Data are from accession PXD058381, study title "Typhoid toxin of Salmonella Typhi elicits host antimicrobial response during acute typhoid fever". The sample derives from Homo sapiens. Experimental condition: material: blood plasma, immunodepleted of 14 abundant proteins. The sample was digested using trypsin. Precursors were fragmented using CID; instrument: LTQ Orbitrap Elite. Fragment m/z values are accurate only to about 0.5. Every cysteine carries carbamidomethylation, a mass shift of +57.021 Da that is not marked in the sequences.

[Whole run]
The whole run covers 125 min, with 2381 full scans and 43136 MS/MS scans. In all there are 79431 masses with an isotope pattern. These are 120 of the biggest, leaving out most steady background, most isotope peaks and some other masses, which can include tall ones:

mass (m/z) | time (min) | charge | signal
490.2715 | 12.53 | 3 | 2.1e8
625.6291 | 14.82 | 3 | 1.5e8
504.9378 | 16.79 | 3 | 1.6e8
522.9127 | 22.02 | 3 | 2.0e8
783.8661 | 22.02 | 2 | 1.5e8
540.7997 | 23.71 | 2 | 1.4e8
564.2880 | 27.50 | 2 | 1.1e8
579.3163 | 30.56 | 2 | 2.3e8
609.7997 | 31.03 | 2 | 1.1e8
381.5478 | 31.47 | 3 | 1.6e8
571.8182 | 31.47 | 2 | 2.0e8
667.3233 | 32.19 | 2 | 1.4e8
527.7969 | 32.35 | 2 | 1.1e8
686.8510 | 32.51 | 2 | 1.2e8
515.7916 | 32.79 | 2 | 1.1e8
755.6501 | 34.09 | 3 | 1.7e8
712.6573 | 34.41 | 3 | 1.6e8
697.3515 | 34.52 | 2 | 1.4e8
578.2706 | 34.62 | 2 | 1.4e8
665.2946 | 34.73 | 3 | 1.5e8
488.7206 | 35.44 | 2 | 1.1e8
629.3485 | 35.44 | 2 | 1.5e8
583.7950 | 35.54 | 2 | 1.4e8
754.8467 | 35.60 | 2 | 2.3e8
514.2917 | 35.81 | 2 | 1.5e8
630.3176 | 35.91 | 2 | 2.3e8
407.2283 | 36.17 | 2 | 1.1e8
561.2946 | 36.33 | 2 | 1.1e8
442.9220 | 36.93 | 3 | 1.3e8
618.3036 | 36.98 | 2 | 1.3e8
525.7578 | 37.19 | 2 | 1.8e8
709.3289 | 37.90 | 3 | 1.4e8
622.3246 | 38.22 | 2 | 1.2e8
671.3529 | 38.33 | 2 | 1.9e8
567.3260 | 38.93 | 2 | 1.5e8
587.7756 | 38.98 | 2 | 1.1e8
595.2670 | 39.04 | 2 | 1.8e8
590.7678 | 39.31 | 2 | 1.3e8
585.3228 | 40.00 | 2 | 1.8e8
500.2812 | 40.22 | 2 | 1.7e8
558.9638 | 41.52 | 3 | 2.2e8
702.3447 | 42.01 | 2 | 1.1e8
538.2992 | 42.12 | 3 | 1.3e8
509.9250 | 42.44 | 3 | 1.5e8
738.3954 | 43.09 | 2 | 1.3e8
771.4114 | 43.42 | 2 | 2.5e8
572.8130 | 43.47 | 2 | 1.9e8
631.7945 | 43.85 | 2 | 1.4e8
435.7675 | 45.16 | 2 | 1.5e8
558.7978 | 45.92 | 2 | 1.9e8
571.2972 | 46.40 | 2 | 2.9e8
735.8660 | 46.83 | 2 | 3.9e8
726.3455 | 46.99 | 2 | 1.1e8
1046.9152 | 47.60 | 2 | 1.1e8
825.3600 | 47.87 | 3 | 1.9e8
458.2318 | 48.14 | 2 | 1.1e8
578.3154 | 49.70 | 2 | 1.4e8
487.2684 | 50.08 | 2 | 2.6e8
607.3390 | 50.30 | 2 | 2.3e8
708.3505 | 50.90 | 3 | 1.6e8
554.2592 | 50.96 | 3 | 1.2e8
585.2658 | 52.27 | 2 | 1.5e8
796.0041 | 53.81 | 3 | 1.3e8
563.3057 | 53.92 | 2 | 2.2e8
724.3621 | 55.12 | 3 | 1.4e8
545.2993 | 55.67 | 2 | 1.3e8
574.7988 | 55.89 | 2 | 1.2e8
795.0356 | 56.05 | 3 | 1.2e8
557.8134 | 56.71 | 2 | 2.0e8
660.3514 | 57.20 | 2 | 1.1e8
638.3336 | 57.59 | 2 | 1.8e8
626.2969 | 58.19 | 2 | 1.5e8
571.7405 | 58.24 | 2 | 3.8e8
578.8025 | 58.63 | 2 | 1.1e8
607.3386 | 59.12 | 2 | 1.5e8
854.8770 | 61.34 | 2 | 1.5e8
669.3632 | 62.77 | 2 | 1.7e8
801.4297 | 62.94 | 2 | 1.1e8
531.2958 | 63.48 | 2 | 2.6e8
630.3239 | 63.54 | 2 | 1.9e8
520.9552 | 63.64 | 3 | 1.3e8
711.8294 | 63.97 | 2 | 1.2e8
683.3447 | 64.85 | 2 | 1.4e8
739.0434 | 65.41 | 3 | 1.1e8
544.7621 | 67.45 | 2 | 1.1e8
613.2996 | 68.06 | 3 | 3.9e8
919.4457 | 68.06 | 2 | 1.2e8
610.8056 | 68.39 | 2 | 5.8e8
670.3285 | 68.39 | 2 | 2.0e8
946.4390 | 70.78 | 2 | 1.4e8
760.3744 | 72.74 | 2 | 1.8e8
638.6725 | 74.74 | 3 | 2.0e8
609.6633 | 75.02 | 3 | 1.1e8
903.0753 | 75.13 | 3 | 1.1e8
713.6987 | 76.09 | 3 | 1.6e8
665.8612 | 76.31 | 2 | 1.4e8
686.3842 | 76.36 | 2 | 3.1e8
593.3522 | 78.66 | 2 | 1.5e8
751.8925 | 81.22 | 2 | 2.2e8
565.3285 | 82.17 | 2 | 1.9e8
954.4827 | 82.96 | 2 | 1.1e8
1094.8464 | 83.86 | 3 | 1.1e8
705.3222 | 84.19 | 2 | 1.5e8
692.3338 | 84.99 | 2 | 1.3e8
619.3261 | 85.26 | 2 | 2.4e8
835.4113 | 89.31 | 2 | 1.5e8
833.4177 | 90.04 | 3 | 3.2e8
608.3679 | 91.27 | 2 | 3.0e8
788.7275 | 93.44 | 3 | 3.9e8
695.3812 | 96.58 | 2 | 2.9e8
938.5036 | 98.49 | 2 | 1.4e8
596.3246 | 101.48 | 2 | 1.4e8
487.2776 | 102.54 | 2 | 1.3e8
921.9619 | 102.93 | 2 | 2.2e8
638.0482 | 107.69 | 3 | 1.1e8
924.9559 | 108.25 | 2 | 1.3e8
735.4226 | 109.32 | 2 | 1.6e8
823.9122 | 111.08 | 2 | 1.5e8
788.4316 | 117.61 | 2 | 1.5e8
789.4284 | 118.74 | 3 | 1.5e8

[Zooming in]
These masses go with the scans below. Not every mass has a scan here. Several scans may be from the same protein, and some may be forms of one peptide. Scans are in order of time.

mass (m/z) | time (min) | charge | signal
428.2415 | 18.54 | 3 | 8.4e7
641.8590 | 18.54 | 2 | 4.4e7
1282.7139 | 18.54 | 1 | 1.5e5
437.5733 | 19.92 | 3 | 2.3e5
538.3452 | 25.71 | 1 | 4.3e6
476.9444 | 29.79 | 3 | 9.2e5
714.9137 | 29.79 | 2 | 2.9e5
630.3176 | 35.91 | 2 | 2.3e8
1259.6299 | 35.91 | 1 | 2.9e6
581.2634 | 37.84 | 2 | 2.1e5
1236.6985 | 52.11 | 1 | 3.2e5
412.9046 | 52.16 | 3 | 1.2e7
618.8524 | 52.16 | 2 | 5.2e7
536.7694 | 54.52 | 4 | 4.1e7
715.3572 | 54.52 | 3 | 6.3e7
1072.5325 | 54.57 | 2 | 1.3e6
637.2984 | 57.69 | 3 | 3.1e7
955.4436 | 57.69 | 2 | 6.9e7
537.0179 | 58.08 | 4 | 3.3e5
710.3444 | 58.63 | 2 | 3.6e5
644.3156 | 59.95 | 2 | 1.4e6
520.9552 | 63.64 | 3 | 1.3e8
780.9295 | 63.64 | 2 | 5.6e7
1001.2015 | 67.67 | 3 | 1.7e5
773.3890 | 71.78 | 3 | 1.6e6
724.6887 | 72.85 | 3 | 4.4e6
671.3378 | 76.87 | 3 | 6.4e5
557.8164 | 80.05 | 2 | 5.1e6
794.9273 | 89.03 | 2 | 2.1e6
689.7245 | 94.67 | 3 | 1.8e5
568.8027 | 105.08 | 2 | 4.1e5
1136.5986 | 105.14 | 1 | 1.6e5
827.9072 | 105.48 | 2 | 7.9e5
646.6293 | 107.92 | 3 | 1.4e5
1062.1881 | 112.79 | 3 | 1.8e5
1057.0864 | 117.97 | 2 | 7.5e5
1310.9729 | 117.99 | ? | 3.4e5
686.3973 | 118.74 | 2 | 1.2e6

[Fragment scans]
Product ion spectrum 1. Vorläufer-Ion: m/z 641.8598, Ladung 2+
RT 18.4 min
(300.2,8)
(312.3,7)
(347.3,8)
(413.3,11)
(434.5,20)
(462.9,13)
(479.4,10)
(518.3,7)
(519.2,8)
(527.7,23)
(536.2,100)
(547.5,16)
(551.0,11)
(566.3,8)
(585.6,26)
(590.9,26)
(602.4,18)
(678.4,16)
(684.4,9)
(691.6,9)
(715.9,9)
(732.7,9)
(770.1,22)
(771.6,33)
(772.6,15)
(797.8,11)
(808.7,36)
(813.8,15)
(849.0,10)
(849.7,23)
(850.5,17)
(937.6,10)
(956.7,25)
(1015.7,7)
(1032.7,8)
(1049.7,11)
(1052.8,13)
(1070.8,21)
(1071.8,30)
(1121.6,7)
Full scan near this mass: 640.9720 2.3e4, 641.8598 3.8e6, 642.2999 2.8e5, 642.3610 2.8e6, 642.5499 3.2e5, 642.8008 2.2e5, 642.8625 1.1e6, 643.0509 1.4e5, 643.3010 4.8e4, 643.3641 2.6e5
ID: LVNGQSHISLSK [0.99]
Protein: Complement C4-B (C4B, P0C0L5) (or a close relative)
Fragment ions:
mz,ion
347.3,y3 +LSK
434.5,y4 +S
547.5,y5 +I
684.4,y6 +H
771.6,y7 +S
956.7,y9 +GQ
1070.8,y10 +N
536.2,y10 2+
585.6,y11 2+ +V
849.7,b8
1049.7,b10 +SL
1032.7,b10-NH3
772.6,y7 isotope

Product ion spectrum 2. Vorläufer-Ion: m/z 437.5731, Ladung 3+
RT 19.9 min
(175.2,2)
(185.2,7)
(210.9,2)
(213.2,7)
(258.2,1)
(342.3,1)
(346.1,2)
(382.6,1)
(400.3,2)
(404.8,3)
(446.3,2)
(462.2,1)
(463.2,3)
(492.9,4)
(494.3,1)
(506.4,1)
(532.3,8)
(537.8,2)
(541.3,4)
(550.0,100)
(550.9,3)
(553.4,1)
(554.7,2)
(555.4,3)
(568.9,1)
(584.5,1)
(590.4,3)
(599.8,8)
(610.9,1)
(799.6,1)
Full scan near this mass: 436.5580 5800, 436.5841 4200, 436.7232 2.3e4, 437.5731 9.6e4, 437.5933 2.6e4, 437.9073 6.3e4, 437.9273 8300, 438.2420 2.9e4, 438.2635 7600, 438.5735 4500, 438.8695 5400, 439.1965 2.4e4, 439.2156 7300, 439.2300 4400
ID: LVNGQS[+27.9949]HISLSK [0.35]; LVNGQSHIS[+27.9949]LSK [0.25]; LVNGQSHISLS[+27.9949]K [0.25]
Too few site-determining ions to place the modification firmly.
Protein: Complement C4-B (C4B, P0C0L5) (or a close relative)
Fragment ions for the leading candidate:
mz,ion
400.3,y7 2+
492.9,y9 2+ +GQ
550.0,y10 2+ +N
213.2,b2 +LV
590.4,y11-H2O 2+
185.2,a2

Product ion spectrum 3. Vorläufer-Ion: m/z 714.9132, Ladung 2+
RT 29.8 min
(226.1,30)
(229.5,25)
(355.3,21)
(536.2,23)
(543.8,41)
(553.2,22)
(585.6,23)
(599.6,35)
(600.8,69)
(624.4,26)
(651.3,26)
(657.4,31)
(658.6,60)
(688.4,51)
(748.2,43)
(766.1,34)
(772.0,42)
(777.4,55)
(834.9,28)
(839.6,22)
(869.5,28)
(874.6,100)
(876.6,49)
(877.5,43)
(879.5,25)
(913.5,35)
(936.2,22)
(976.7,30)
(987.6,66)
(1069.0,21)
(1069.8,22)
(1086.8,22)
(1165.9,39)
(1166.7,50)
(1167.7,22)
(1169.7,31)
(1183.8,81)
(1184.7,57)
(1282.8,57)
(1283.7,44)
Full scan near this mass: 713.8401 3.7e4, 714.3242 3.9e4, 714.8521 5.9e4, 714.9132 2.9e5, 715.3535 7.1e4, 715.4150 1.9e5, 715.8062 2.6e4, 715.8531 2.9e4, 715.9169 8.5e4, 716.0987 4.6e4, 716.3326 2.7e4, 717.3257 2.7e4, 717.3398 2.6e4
ID: ITQVLHFTKDVK [0.99]
Protein: Complement C4-B (C4B, P0C0L5) (or a close relative)
Fragment ions:
mz,ion
874.6,y7
987.6,y8 +L
1086.8,y9 +V
543.8,y9 2+
658.6,y11 2+ +TQ
839.6,b7
1183.8,b10 +TKD
1282.8,b11 +V
1069.8,y9-NH3
1184.7,b10 isotope
1283.7,b11 isotope

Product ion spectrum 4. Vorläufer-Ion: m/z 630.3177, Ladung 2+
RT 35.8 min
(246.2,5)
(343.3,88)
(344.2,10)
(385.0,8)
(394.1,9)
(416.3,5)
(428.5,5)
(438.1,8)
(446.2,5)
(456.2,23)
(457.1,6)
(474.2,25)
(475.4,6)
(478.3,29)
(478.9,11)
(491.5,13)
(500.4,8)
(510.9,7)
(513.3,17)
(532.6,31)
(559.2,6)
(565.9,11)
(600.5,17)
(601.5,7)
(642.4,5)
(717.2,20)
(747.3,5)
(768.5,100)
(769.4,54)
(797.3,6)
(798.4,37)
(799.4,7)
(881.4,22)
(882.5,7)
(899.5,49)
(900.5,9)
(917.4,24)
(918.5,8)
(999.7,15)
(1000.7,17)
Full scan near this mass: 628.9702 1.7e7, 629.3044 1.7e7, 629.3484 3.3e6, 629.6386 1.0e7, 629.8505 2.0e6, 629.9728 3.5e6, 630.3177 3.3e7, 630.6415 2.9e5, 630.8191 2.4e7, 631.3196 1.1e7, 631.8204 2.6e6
ID: EMSGSPASGIPVK [0.99]
Protein: Complement C4-B (C4B, P0C0L5) (or a close relative)
Fragment ions:
mz,ion
246.2,y2 +VK
343.3,y3 +P
456.2,y4 +I
513.3,y5 +G
600.5,y6 +S
768.5,y8 +PA
428.5,y9 2+ +S
999.7,y11 +SG
500.4,y11 2+
565.9,y12 2+ +M
747.3,b8
917.4,b10 +GI
491.5,y11-H2O 2+
474.2,b5-H2O
642.4,b7-H2O
899.5,b10-H2O
457.1,y4 isotope
475.4,b5-H2O isotope
601.5,y6 isotope
769.4,y8 isotope
900.5,b10-H2O isotope
918.5,b10 isotope

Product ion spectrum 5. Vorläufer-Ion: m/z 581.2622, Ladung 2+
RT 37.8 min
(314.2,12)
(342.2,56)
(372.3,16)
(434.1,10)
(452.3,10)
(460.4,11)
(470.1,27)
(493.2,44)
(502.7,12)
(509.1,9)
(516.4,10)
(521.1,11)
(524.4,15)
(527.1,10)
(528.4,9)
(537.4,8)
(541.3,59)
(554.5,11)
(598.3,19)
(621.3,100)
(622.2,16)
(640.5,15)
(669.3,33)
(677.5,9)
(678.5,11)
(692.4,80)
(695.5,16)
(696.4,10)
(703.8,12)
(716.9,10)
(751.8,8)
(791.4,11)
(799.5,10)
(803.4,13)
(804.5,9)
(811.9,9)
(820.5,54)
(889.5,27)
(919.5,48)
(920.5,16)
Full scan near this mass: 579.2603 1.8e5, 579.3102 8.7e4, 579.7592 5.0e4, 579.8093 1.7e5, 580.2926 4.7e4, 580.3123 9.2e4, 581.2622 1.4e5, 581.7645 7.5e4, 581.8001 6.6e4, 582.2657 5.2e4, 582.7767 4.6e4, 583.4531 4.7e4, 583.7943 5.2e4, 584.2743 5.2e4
ID: [+27.9949]-VDVQAGACEGK [0.90]
Protein: Complement C4-B (C4B, P0C0L5) (or a close relative)
Fragment ions:
mz,ion
493.2,y4
621.3,y6 +GA
692.4,y7 +A
820.5,y8 +Q
919.5,y9 +V
460.4,y9 2+
342.2,b3 +[+27.9949]-VDV
470.1,b4 +Q
541.3,b5 +A
598.3,b6 +G
669.3,b7 +A
803.4,y8-NH3
452.3,b4-H2O
314.2,a3
622.2,y6 isotope
920.5,y9 isotope

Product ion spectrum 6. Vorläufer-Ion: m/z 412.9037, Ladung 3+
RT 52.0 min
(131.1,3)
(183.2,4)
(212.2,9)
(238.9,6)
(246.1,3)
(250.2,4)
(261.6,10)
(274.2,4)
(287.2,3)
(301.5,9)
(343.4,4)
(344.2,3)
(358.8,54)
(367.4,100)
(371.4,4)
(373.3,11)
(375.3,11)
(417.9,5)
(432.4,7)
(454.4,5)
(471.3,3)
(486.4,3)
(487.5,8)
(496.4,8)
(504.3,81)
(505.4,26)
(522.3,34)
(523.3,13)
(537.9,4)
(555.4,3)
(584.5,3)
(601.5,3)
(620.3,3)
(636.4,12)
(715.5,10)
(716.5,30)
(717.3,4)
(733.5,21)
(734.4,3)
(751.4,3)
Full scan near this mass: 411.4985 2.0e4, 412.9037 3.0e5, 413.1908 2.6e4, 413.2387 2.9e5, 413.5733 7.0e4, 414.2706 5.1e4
ID: KYVLPNFEVK [0.99]
Protein: Complement C4-B (C4B, P0C0L5) (or a close relative)
Fragment ions:
mz,ion
375.3,y3 +EVK
522.3,y4 +F
261.6,y4 2+
636.4,y5 +N
733.5,y6 +P
367.4,y6 2+
504.3,b4
601.5,b5 +P
301.5,b5 2+
715.5,b6 +N
496.4,b8 2+ +FE
274.2,b2-H2O
373.3,b3-H2O
486.4,b4-H2O
505.4,b4 isotope
523.3,y4 isotope
734.4,y6 isotope

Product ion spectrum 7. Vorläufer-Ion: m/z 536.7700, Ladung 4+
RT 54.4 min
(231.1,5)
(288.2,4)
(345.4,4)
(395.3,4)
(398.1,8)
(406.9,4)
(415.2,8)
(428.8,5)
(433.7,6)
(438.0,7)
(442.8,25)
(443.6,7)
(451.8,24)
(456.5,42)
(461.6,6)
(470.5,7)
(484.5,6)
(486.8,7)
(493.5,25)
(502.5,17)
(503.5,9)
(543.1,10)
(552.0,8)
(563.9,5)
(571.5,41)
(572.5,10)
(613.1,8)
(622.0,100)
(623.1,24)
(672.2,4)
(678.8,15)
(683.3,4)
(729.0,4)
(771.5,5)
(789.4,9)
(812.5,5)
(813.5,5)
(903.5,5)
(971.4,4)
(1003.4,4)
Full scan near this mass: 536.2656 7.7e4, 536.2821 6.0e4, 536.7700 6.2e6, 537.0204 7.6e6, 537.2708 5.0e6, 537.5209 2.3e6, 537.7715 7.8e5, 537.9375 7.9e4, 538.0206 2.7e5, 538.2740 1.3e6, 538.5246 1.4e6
ID: MRPSTDTITVMVENSHGLR [0.99]
Protein: Complement C4-B (C4B, P0C0L5) (or a close relative)
Fragment ions:
mz,ion
683.3,y6
812.5,y7 +E
406.9,y7 2+
456.5,y8 2+ +V
571.5,y10 2+ +VM
622.0,y11 2+ +T
678.8,y12 2+ +I
729.0,y13 2+ +T
789.4,b7
395.3,b7 2+
451.8,b8 2+ +I
1003.4,b9 +T
502.5,b9 2+
552.0,b10 2+ +V
771.5,b7-H2O
442.8,b8-H2O 2+
493.5,b9-H2O 2+
543.1,b10-H2O 2+
613.1,y11-H2O 2+ or y11-NH3 2+

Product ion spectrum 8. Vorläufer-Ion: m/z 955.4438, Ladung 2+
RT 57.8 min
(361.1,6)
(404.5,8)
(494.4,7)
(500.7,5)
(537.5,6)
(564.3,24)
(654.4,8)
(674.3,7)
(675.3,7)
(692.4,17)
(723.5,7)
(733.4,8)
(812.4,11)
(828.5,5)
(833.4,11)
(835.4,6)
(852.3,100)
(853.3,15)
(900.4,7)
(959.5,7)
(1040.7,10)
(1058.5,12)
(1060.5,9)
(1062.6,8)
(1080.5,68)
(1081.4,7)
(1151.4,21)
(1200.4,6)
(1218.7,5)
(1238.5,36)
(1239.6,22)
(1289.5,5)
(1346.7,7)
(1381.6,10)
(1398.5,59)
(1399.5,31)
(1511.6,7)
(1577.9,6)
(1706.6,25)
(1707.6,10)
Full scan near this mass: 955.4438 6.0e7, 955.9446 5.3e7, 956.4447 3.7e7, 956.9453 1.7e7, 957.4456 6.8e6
ID: LLATLCSAEVCQCAEGK [0.99]
Protein: Complement C4-B (C4B, P0C0L5) (or a close relative)
Fragment ions:
mz,ion
564.3,y5
692.4,y6 +Q
852.3,y7 +C
1080.5,y9 +EV
1151.4,y10 +A
1238.5,y11 +S
1398.5,y12 +C
1511.6,y13 +L
959.5,b9
1058.5,b10 +V
1218.7,b11 +C
1346.7,b12 +Q
1577.9,b14 +CA
1706.6,b15 +E
674.3,y6-H2O
835.4,y7-NH3
1062.6,y9-H2O
1381.6,y12-NH3
833.4,y15-H2O 2+
494.4,b5-H2O
654.4,b6-H2O
812.4,b8-H2O
1040.7,b10-H2O
1200.4,b11-H2O
853.3,y7 isotope
1081.4,y9 isotope
1239.6,y11 isotope
1399.5,y12 isotope
1707.6,b15 isotope

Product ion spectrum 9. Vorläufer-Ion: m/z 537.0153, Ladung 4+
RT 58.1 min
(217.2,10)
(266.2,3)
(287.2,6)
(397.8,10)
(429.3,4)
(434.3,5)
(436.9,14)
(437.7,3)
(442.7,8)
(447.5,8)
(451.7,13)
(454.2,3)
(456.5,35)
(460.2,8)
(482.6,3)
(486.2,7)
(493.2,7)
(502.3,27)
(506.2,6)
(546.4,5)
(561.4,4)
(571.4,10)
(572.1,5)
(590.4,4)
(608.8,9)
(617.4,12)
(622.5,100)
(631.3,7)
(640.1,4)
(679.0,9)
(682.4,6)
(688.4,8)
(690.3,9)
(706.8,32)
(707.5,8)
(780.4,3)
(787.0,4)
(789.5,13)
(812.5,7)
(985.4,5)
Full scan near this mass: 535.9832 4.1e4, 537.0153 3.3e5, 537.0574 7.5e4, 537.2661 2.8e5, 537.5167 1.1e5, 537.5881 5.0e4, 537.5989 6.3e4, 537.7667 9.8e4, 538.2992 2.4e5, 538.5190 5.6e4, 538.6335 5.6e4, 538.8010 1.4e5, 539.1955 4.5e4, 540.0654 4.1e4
ID: MRPSTDTITVMVEN[+0.9840]SHGLR [0.40]
Protein: Complement C4-B (C4B, P0C0L5) (or a close relative), if the peptide is right
Fragment ions:
mz,ion
456.5,y8 2+
572.1,y10 2+ +VM
622.5,y11 2+ +T
679.0,y12 2+ +I
787.0,y14 2+ +DT
287.2,b5 2+
688.4,b6 +D
789.5,b7 +T
451.7,b8 2+ +I
502.3,b9 2+ +T
617.4,b11 2+ +VM
454.2,b4-H2O
985.4,b9-H2O
493.2,b9-H2O 2+

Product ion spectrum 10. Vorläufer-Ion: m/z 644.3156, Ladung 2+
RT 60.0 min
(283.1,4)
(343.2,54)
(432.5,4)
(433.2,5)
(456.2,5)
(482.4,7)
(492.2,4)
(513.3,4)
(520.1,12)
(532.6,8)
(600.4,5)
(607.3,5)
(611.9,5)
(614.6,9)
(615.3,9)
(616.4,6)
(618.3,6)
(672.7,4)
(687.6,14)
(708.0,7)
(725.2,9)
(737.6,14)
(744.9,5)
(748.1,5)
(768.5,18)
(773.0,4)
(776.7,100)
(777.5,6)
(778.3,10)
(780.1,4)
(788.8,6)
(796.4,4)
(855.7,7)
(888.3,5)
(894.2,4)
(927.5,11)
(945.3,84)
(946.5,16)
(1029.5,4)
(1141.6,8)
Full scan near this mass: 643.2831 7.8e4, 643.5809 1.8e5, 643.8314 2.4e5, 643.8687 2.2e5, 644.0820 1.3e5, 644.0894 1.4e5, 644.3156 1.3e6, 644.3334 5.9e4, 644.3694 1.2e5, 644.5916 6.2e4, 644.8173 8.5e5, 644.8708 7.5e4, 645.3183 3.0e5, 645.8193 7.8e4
Compared with scan 4, the neutral mass is about 28.00 Da heavier. Recurring here: scan 4's y3, y4, y5, y6 and y8. Shifted by that mass: that scan's b10 to 945.3.
ID: [+27.9949]-EMSGSPASGIPVK [0.80]; EMS[+27.9949]GSPASGIPVK [0.05]
Too few site-determining ions to place the modification firmly.
Protein: Complement C4-B (C4B, P0C0L5) (or a close relative)
Fragment ions for the leading candidate:
mz,ion
343.2,y3 +PVK
456.2,y4 +I
513.3,y5 +G
600.4,y6 +S
768.5,y8 +PA
433.2,b4
520.1,b5 +S
945.3,b10
1141.6,b12 +PV
927.5,b10-H2O
492.2,a5
946.5,b10 isotope

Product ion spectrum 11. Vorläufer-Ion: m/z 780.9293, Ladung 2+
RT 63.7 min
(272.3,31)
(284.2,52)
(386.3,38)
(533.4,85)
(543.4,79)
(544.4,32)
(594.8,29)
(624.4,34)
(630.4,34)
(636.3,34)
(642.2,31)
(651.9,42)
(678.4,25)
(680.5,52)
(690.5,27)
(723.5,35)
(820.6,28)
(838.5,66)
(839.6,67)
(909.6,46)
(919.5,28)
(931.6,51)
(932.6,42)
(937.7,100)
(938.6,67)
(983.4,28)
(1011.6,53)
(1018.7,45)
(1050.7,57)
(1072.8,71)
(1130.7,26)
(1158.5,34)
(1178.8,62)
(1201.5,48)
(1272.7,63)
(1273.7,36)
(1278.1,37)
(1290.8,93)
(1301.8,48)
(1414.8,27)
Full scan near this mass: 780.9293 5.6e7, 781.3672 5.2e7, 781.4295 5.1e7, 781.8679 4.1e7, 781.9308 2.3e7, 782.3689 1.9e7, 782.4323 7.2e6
ID: GPEVQLVAHSPWLK [0.99]
Protein: Complement C4-B (C4B, P0C0L5) (or a close relative)
Fragment ions:
mz,ion
543.4,y4
630.4,y5 +S
838.5,y7 +AH
937.7,y8 +V
1050.7,y9 +L
1178.8,y10 +Q
284.2,b3 +GPE
624.4,b6 +VQL
723.5,b7 +V
931.6,b9 +AH
1018.7,b10 +S
1301.8,b12 +PW
1414.8,b13 +L
820.6,y7-H2O
919.5,y8-H2O
544.4,y4 isotope
938.6,y8 isotope

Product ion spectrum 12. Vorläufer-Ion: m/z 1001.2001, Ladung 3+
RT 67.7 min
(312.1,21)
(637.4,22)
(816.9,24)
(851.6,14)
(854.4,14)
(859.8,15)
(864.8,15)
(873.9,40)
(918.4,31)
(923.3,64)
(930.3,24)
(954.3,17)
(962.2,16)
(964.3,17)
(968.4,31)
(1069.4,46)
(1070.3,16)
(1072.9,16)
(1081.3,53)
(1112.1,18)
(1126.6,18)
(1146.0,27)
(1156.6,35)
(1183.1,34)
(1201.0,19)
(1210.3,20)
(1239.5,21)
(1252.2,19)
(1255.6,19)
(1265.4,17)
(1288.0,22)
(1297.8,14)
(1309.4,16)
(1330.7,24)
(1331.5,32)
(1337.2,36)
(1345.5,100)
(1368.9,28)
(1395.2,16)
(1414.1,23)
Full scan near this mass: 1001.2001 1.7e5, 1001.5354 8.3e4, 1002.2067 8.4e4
ID: VLQ[+0.9840]IEKEGAIHREELVYELNPLDHR [0.45]; VLQIEKEGAIHREELVYELNPLDHR isolated at M+1 [0.15]; VLQIEKEGAIHR[+0.9840]EELVYELNPLDHR [0.05]
Protein: Complement C4-B (C4B, P0C0L5) (or a close relative), if the peptide is right
Fragment ions for the leading candidate:
mz,ion
312.1,y2 +HR
637.4,y5 +PLD
1156.6,y9
1255.6,y10 +V
1368.9,y11 +L
1081.3,y18 2+
1146.0,y19 2+ +E
1330.7,y22 2+ +IEK
1395.2,y23 2+ +Q[+0.9840]
968.4,y24 3+ +L
873.9,b15 2+
923.3,b16 2+ +V
1069.4,b18 2+ +YE
1126.6,b19 2+ +L
1183.1,b20 2+ +N
1345.5,b23 2+ +PLD
1414.1,b24 2+ +H
1265.4,y21-H2O 2+
1337.2,b23-H2O 2+ or b23-NH3 2+

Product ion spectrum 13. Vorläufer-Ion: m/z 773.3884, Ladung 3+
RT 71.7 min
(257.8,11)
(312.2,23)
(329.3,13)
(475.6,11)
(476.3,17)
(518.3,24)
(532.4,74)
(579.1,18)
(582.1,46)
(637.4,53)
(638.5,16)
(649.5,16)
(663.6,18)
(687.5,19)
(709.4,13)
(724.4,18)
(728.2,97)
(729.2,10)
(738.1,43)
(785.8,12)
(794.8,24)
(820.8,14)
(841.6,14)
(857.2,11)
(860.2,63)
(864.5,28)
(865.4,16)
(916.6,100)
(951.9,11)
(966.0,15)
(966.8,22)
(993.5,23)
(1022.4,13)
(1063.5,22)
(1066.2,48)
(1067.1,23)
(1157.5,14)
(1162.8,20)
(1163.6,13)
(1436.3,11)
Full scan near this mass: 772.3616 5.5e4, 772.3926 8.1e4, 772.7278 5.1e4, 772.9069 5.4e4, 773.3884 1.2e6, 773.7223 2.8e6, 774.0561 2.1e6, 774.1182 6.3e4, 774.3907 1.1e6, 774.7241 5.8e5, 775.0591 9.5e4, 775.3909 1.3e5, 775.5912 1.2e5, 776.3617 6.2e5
ID: no reliable match

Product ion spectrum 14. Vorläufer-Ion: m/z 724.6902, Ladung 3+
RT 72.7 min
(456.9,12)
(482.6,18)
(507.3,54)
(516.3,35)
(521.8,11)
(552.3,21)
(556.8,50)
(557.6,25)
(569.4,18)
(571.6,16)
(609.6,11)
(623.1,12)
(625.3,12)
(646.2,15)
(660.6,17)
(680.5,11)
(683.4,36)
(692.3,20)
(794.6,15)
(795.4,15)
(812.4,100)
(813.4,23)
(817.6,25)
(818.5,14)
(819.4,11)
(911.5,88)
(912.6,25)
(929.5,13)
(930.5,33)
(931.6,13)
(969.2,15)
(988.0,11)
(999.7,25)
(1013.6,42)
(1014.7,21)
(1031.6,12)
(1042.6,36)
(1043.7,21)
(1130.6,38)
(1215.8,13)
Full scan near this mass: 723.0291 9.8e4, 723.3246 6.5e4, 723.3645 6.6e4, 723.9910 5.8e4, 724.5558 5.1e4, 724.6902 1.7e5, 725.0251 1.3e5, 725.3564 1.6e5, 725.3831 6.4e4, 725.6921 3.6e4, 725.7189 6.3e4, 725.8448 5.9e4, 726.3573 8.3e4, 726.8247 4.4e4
Against scan 7, this peptide measures about 28.00 Da heavier. Shared peaks include scan 7's y6, y7 and y10 2+. Shifted by that mass, divided by the ion's charge: scan 7's b9 to 1031.6, b9 2+ to 516.3.
ID: [+27.9949]-MRPSTDTITVMVENSHGLR [0.65]; MRPS[+27.9949]TDTITVMVENSHGLR [0.10]
Too few site-determining ions to place the modification firmly.
Protein: Complement C4-B (C4B, P0C0L5) (or a close relative), if the peptide is right
Fragment ions for the leading candidate:
mz,ion
569.4,y5
683.4,y6 +N
812.4,y7 +E
911.5,y8 +V
1042.6,y9 +M
521.8,y9 2+
571.6,y10 2+ +V
930.5,b8
1031.6,b9 +T
516.3,b9 2+
1130.6,b10 +V
999.7,b18 2+
552.3,y5-NH3
1013.6,b9-H2O
507.3,b9-H2O 2+
813.4,y7 isotope
912.6,y8 isotope
931.6,b8 isotope
1014.7,b9-H2O isotope
1043.7,y9 isotope

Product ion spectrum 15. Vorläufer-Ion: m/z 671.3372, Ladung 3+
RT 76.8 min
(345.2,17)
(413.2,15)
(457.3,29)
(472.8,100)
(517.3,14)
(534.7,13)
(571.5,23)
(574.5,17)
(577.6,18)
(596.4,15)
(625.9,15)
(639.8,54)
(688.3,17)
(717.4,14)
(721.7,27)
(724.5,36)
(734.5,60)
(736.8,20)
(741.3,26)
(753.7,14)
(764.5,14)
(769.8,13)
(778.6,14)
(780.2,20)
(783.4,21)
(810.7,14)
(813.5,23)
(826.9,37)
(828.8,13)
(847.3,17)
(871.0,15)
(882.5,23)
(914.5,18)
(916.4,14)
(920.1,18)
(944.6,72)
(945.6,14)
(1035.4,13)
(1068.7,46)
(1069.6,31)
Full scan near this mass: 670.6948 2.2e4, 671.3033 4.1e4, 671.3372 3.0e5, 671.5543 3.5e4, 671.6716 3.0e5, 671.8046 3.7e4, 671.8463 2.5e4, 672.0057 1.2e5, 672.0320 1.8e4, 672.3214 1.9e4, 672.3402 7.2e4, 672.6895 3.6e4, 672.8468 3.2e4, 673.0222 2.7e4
ID: [+27.9949]-GHLFLQTDQPIYNPGQR [0.80]
Protein: Complement C4-B (C4B, P0C0L5) (or a close relative), if the peptide is right
Fragment ions:
mz,ion
457.3,y4
571.5,y5 +N
734.5,y6 +Y
944.6,y8 +PI
472.8,y8 2+
596.4,b5
724.5,b6 +Q
413.2,b7 2+ +T
1068.7,b9 +DQ
534.7,b9 2+
639.8,b11 2+ +PI
721.7,b12 2+ +Y
778.6,b13 2+ +N
826.9,b14 2+ +P
717.4,y6-NH3
574.5,b10-H2O 2+
945.6,y8 isotope
1069.6,b9 isotope

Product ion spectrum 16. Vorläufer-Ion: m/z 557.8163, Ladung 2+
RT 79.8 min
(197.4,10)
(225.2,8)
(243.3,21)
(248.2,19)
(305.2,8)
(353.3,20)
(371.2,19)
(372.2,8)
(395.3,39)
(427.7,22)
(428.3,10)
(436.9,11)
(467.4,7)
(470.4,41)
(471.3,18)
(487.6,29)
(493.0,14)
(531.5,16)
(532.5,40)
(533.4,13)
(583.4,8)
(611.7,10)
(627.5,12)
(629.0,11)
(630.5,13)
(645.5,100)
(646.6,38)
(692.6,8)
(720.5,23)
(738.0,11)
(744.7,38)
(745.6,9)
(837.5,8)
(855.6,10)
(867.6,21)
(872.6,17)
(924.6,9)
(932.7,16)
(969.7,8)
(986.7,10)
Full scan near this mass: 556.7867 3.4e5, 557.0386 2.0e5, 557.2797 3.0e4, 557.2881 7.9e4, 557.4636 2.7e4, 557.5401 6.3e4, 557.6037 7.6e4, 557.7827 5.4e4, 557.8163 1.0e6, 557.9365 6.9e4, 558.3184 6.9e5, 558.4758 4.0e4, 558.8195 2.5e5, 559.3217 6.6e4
ID: [+27.9949]-ITQVLHFTK [0.90]
Protein: Complement C4-B (C4B, P0C0L5) (or a close relative)
Fragment ions:
mz,ion
248.2,y2 +TK
395.3,y3 +F
532.5,y4 +H
645.5,y5 +L
744.7,y6 +V
872.6,y7 +Q
436.9,y7 2+
487.6,y8 2+ +T
243.3,b2 +[+27.9949]-IT
371.2,b3 +Q
470.4,b4 +V
583.4,b5 +L
720.5,b6 +H
867.6,b7 +F
627.5,y5-H2O
855.6,y7-NH3
225.2,b2-H2O
353.3,b3-H2O
692.6,a6
471.3,b4 isotope
533.4,y4 isotope
646.6,y5 isotope
745.6,y6 isotope

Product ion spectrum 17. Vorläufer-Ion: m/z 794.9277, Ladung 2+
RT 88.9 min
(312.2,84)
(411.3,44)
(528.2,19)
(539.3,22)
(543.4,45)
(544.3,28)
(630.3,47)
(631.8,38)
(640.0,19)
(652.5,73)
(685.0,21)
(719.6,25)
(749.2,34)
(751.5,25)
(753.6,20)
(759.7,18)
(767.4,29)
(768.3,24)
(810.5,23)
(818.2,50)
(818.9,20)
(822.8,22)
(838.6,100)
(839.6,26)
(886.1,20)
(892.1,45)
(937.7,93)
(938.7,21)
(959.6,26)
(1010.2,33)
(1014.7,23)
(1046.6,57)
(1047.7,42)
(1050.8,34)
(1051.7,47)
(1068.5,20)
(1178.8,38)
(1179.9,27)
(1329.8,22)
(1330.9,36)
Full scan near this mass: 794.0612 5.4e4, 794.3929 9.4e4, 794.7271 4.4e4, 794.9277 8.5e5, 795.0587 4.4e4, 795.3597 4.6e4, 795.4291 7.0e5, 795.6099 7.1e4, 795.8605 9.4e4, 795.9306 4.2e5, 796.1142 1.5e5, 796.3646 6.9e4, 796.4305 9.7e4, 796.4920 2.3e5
Relative to scan 11, the neutral mass is about 28.00 Da heavier. Recurring here: scan 11's y4, y5, y7, y8, y9 and y10. Moved by the same mass: scan 11's b3 to 312.2, b6 to 652.5, b7 to 751.5, b9 to 959.6, b10 to 1046.6.
ID: [+27.9949]-GPEVQLVAHSPWLK [0.90]
Protein: Complement C4-B (C4B, P0C0L5) (or a close relative)
Fragment ions:
mz,ion
543.4,y4
630.3,y5 +S
838.6,y7 +AH
937.7,y8 +V
1050.8,y9 +L
1178.8,y10 +Q
312.2,b3 +[+27.9949]-GPE
411.3,b4 +V
539.3,b5 +Q
652.5,b6 +L
751.5,b7 +V
959.6,b9 +AH
1046.6,b10 +S
1329.8,b12 +PW
839.6,y7 isotope
938.7,y8 isotope
1047.7,b10 isotope
1179.9,y10 isotope

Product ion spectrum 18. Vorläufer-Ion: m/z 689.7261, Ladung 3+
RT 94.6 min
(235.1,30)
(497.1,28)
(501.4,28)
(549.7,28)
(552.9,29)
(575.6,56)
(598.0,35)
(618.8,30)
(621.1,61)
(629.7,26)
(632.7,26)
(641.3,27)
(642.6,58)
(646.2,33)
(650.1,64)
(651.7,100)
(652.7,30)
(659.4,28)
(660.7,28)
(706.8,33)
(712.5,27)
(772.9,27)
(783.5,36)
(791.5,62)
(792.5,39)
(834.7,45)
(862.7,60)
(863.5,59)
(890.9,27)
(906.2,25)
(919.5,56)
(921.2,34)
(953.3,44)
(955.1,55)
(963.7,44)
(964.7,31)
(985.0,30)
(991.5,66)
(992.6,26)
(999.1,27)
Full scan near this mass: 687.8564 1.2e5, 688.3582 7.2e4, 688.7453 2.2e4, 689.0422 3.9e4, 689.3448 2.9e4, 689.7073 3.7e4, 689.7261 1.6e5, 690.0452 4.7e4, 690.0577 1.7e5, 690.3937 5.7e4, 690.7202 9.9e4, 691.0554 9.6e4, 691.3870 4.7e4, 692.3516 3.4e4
ID: unidentified

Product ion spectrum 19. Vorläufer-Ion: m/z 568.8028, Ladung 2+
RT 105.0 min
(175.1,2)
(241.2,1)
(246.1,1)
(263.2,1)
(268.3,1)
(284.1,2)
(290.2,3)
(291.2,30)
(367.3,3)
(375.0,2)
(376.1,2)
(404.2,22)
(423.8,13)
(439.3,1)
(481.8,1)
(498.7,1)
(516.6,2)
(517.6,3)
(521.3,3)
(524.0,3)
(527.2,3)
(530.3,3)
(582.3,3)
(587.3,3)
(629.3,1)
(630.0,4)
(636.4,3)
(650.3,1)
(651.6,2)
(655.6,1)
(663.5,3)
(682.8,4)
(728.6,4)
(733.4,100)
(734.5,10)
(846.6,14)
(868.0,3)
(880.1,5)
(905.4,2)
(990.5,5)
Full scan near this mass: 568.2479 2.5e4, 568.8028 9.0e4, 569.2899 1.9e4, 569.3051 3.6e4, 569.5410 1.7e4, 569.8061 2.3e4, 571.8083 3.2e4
Compared with scan 6, this peptide measures about 100.10 Da lighter. Recurring here: that scan's y5, y6 and y6 2+. Shifted by that mass: scan 6's b4 to 404.2 (b3 here).
ID: [+27.9949]-YVLPNFEVK [0.85]
Protein: Complement C4-B (C4B, P0C0L5) (or a close relative)
Fragment ions:
mz,ion
636.4,y5
733.4,y6 +P
367.3,y6 2+
846.6,y7 +L
423.8,y7 2+
291.2,b2 +[+27.9949]-YV
404.2,b3 +L
990.5,b8
263.2,a2
376.1,a3
587.3,a5
734.5,y6 isotope

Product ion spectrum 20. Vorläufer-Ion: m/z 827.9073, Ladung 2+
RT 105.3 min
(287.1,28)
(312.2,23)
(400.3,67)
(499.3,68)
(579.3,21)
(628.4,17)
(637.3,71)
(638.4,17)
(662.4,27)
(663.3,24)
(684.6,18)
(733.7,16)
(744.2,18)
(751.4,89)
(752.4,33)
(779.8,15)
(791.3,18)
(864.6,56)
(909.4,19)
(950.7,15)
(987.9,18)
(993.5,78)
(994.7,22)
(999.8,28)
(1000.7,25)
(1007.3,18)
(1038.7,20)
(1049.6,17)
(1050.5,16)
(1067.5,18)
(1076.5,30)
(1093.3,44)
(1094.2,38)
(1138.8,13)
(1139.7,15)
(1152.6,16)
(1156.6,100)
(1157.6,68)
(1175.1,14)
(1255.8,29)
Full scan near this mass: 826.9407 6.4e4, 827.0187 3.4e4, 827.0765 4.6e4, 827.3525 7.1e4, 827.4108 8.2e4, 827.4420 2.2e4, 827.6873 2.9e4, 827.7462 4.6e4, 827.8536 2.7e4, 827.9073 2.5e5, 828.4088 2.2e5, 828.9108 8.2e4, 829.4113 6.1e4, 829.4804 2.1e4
ID: [+27.9949]-EELVYELNPLDHR [0.90]
Protein: Complement C4-B (C4B, P0C0L5) (or a close relative)
Fragment ions:
mz,ion
312.2,y2 +HR
637.3,y5 +PLD
751.4,y6 +N
864.6,y7 +L
993.5,y8 +E
1156.6,y9 +Y
1255.8,y10 +V
628.4,y10 2+
287.1,b2 +[+27.9949]-EE
400.3,b3 +L
499.3,b4 +V
662.4,b5 +Y
791.3,b6 +E
1139.7,y9-NH3
638.4,y5 isotope
752.4,y6 isotope
994.7,y8 isotope
1157.6,y9 isotope

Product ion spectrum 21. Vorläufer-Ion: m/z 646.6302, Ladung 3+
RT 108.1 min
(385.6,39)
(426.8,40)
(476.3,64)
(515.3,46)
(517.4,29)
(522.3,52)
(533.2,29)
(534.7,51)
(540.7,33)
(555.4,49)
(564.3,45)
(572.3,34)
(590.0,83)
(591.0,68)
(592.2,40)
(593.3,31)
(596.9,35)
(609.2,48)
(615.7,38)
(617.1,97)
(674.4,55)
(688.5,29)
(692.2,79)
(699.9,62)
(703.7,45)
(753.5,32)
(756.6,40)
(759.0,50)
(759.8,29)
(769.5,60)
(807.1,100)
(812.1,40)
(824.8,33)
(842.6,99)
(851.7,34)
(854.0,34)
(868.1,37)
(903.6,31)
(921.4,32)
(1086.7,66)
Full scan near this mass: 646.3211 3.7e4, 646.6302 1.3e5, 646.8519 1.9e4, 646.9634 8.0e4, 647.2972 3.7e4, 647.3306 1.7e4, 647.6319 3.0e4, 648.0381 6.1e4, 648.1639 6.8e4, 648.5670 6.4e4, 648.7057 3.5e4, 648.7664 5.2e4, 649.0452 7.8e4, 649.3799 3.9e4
ID: [+27.9949]-LLATLCSAEVCQCAEGK [0.85]
Protein: Complement C4-B (C4B, P0C0L5) (or a close relative)
Fragment ions:
mz,ion
564.3,y5
692.2,y6 +Q
476.3,y8 2+ +VC
540.7,y9 2+ +E
699.9,y12 2+ +CSA
756.6,y13 2+ +L
807.1,y14 2+ +T
842.6,y15 2+ +A
868.1,b15 2+

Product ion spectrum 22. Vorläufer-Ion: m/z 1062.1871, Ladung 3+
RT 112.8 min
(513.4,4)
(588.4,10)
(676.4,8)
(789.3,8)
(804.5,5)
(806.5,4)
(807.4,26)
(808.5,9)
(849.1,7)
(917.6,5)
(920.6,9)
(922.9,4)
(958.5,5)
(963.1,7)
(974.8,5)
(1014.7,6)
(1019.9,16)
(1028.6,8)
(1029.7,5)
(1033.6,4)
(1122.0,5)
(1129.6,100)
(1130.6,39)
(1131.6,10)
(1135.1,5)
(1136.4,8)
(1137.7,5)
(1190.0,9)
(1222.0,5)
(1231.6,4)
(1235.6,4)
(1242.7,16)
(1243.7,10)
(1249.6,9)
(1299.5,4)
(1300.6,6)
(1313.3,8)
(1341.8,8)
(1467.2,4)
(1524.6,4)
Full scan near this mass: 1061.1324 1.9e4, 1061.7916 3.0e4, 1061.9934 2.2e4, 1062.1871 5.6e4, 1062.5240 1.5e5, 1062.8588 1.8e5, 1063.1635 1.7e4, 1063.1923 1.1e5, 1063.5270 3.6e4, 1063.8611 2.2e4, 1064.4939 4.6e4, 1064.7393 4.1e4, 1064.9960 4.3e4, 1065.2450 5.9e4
ID: [+27.9949]-KKEVYMPSSIFQDDFVIPDISEPGTWK [0.35]
Protein: Complement C4-B (C4B, P0C0L5) (or a close relative), if the peptide is right
Fragment ions:
mz,ion
588.4,y5
804.5,y7 +SE
917.6,y8 +I
1129.6,y10 +PD
1242.7,y11 +I
1341.8,y12 +V
1190.0,y21 2+
513.4,b4
676.4,b5 +Y
807.4,b6 +M
849.1,b14 2+
1028.6,b17 2+ +FVI
963.1,b16-H2O 2+
1019.9,b17-H2O 2+ or b17-NH3 2+
808.5,b6 isotope
1130.6,y10 isotope
1243.7,y11 isotope

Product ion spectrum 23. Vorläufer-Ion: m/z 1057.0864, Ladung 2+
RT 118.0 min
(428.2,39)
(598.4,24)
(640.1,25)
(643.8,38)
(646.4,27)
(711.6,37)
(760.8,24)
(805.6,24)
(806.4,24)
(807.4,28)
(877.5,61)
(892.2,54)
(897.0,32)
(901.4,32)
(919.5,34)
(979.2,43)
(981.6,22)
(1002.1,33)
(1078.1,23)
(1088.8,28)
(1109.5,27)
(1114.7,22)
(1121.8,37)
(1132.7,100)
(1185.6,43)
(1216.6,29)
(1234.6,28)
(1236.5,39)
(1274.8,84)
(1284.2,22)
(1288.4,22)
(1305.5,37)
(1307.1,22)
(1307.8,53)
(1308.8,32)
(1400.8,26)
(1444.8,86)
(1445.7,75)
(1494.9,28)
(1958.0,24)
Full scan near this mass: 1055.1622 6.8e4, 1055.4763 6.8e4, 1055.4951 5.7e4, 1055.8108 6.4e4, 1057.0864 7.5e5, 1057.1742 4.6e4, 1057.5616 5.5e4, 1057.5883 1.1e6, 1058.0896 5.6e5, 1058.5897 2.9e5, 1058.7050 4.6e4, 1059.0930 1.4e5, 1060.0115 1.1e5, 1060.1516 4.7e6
ID: [+27.9949]-ASAGLLGAHAAAITAYALTLTK [0.35]
Protein: Complement C4-B (C4B, P0C0L5) (or a close relative), if the peptide is right
Fragment ions:
mz,ion
646.4,y6
981.6,y9 +TAY
1307.8,y13
1444.8,y14 +H
428.2,b5
598.4,b7 +LG
806.4,b9 +AH
877.5,b10 +A
1132.7,b13 +AAI
1114.7,b13-H2O
1308.8,y13 isotope
1445.7,y14 isotope

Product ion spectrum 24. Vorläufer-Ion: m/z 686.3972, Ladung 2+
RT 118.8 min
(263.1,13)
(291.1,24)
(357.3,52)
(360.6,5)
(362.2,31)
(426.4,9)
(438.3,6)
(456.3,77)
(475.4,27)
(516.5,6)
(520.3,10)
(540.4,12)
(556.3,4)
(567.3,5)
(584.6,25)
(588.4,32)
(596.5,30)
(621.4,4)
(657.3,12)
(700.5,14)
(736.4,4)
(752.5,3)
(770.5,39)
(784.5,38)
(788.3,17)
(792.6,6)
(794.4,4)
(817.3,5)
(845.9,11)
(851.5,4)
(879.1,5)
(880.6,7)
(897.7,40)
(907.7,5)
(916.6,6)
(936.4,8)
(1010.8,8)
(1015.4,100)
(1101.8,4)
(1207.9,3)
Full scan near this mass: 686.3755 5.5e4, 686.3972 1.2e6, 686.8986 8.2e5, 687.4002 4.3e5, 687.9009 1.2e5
ID: [+27.9949]-DFALLSLQVPLK [0.85]
Protein: Complement C4-B (C4B, P0C0L5) (or a close relative)
Fragment ions:
mz,ion
357.3,y3 +PLK
456.3,y4 +V
584.6,y5 +Q
784.5,y7 +SL
897.7,y8 +L
1010.8,y9 +L
291.1,b2 +[+27.9949]-DF
362.2,b3 +A
475.4,b4 +L
588.4,b5 +L
788.3,b7 +SL
916.6,b8 +Q
1015.4,b9 +V
438.3,y4-H2O
567.3,y5-NH3
880.6,y8-NH3
657.3,b6-H2O
770.5,b7-H2O
263.1,a2

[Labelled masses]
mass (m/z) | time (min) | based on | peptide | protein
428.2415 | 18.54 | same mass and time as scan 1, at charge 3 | LVNGQSHISLSK | C4B (or a close relative)
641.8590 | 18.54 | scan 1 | LVNGQSHISLSK | C4B (or a close relative)
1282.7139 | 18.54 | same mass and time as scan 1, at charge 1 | LVNGQSHISLSK | C4B (or a close relative)
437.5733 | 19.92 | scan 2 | LVNGQS[+27.9949]HISLSK (site uncertain) | C4B (or a close relative)
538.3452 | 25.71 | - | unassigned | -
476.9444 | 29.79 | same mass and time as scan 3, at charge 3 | ITQVLHFTKDVK | C4B (or a close relative)
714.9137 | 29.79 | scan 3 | ITQVLHFTKDVK | C4B (or a close relative)
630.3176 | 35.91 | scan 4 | EMSGSPASGIPVK | C4B (or a close relative)
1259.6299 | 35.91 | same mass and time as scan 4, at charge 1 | EMSGSPASGIPVK | C4B (or a close relative)
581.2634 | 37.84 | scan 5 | [+27.9949]-VDVQAGACEGK | C4B (or a close relative)
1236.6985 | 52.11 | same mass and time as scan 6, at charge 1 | KYVLPNFEVK | C4B (or a close relative)
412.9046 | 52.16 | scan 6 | KYVLPNFEVK | C4B (or a close relative)
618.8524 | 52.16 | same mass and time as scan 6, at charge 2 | KYVLPNFEVK | C4B (or a close relative)
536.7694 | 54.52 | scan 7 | MRPSTDTITVMVENSHGLR | C4B (or a close relative)
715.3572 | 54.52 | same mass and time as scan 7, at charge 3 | MRPSTDTITVMVENSHGLR | C4B (or a close relative)
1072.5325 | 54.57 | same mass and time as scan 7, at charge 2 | MRPSTDTITVMVENSHGLR | C4B (or a close relative)
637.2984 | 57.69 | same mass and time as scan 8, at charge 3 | LLATLCSAEVCQCAEGK | C4B (or a close relative)
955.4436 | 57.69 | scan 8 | LLATLCSAEVCQCAEGK | C4B (or a close relative)
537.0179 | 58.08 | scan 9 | MRPSTDTITVMVEN[+0.9840]SHGLR (only a guess) | C4B (or a close relative), if the peptide is right
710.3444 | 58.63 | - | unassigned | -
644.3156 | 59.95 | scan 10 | [+27.9949]-EMSGSPASGIPVK (site uncertain) | C4B (or a close relative)
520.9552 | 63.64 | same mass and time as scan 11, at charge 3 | GPEVQLVAHSPWLK | C4B (or a close relative)
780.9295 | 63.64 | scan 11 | GPEVQLVAHSPWLK | C4B (or a close relative)
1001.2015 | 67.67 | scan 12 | VLQ[+0.9840]IEKEGAIHREELVYELNPLDHR (only a guess) | C4B (or a close relative), if the peptide is right
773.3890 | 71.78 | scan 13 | unassigned | -
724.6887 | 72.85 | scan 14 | [+27.9949]-MRPSTDTITVMVENSHGLR (uncertain) | C4B (or a close relative), if the peptide is right
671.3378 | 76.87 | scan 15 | [+27.9949]-GHLFLQTDQPIYNPGQR (uncertain) | C4B (or a close relative), if the peptide is right
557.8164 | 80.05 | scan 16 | [+27.9949]-ITQVLHFTK | C4B (or a close relative)
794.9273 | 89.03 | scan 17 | [+27.9949]-GPEVQLVAHSPWLK | C4B (or a close relative)
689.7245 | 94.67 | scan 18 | unassigned | -
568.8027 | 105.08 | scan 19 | [+27.9949]-YVLPNFEVK | C4B (or a close relative)
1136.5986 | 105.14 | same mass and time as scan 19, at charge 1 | [+27.9949]-YVLPNFEVK | C4B (or a close relative)
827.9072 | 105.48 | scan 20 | [+27.9949]-EELVYELNPLDHR | C4B (or a close relative)
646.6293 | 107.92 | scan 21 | [+27.9949]-LLATLCSAEVCQCAEGK | C4B (or a close relative)
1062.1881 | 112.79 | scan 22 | [+27.9949]-KKEVYMPSSIFQDDFVIPDISEPGTWK (only a guess) | C4B (or a close relative), if the peptide is right
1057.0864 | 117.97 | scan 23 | [+27.9949]-ASAGLLGAHAAAITAYALTLTK (only a guess) | C4B (or a close relative), if the peptide is right
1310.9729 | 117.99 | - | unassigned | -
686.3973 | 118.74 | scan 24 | [+27.9949]-DFALLSLQVPLK | C4B (or a close relative)

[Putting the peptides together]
- Scans 1, 2, 3, 4, 5, 6, 7, 8, 10, 11, 16, 17, 19, 20, 21 and 24: 12 peptides of Complement C4-B (C4B, P0C0L5). These scans cover residues 81-92, 105-118, 167-185, 235-244, 305-316, 392-404, 560-570, 942-954, 1578-1594 and 1647-1658 of its 1744 residues. Each could also come from a close relative. Scans 9, 12, 14, 15, 22 and 23 may belong here too.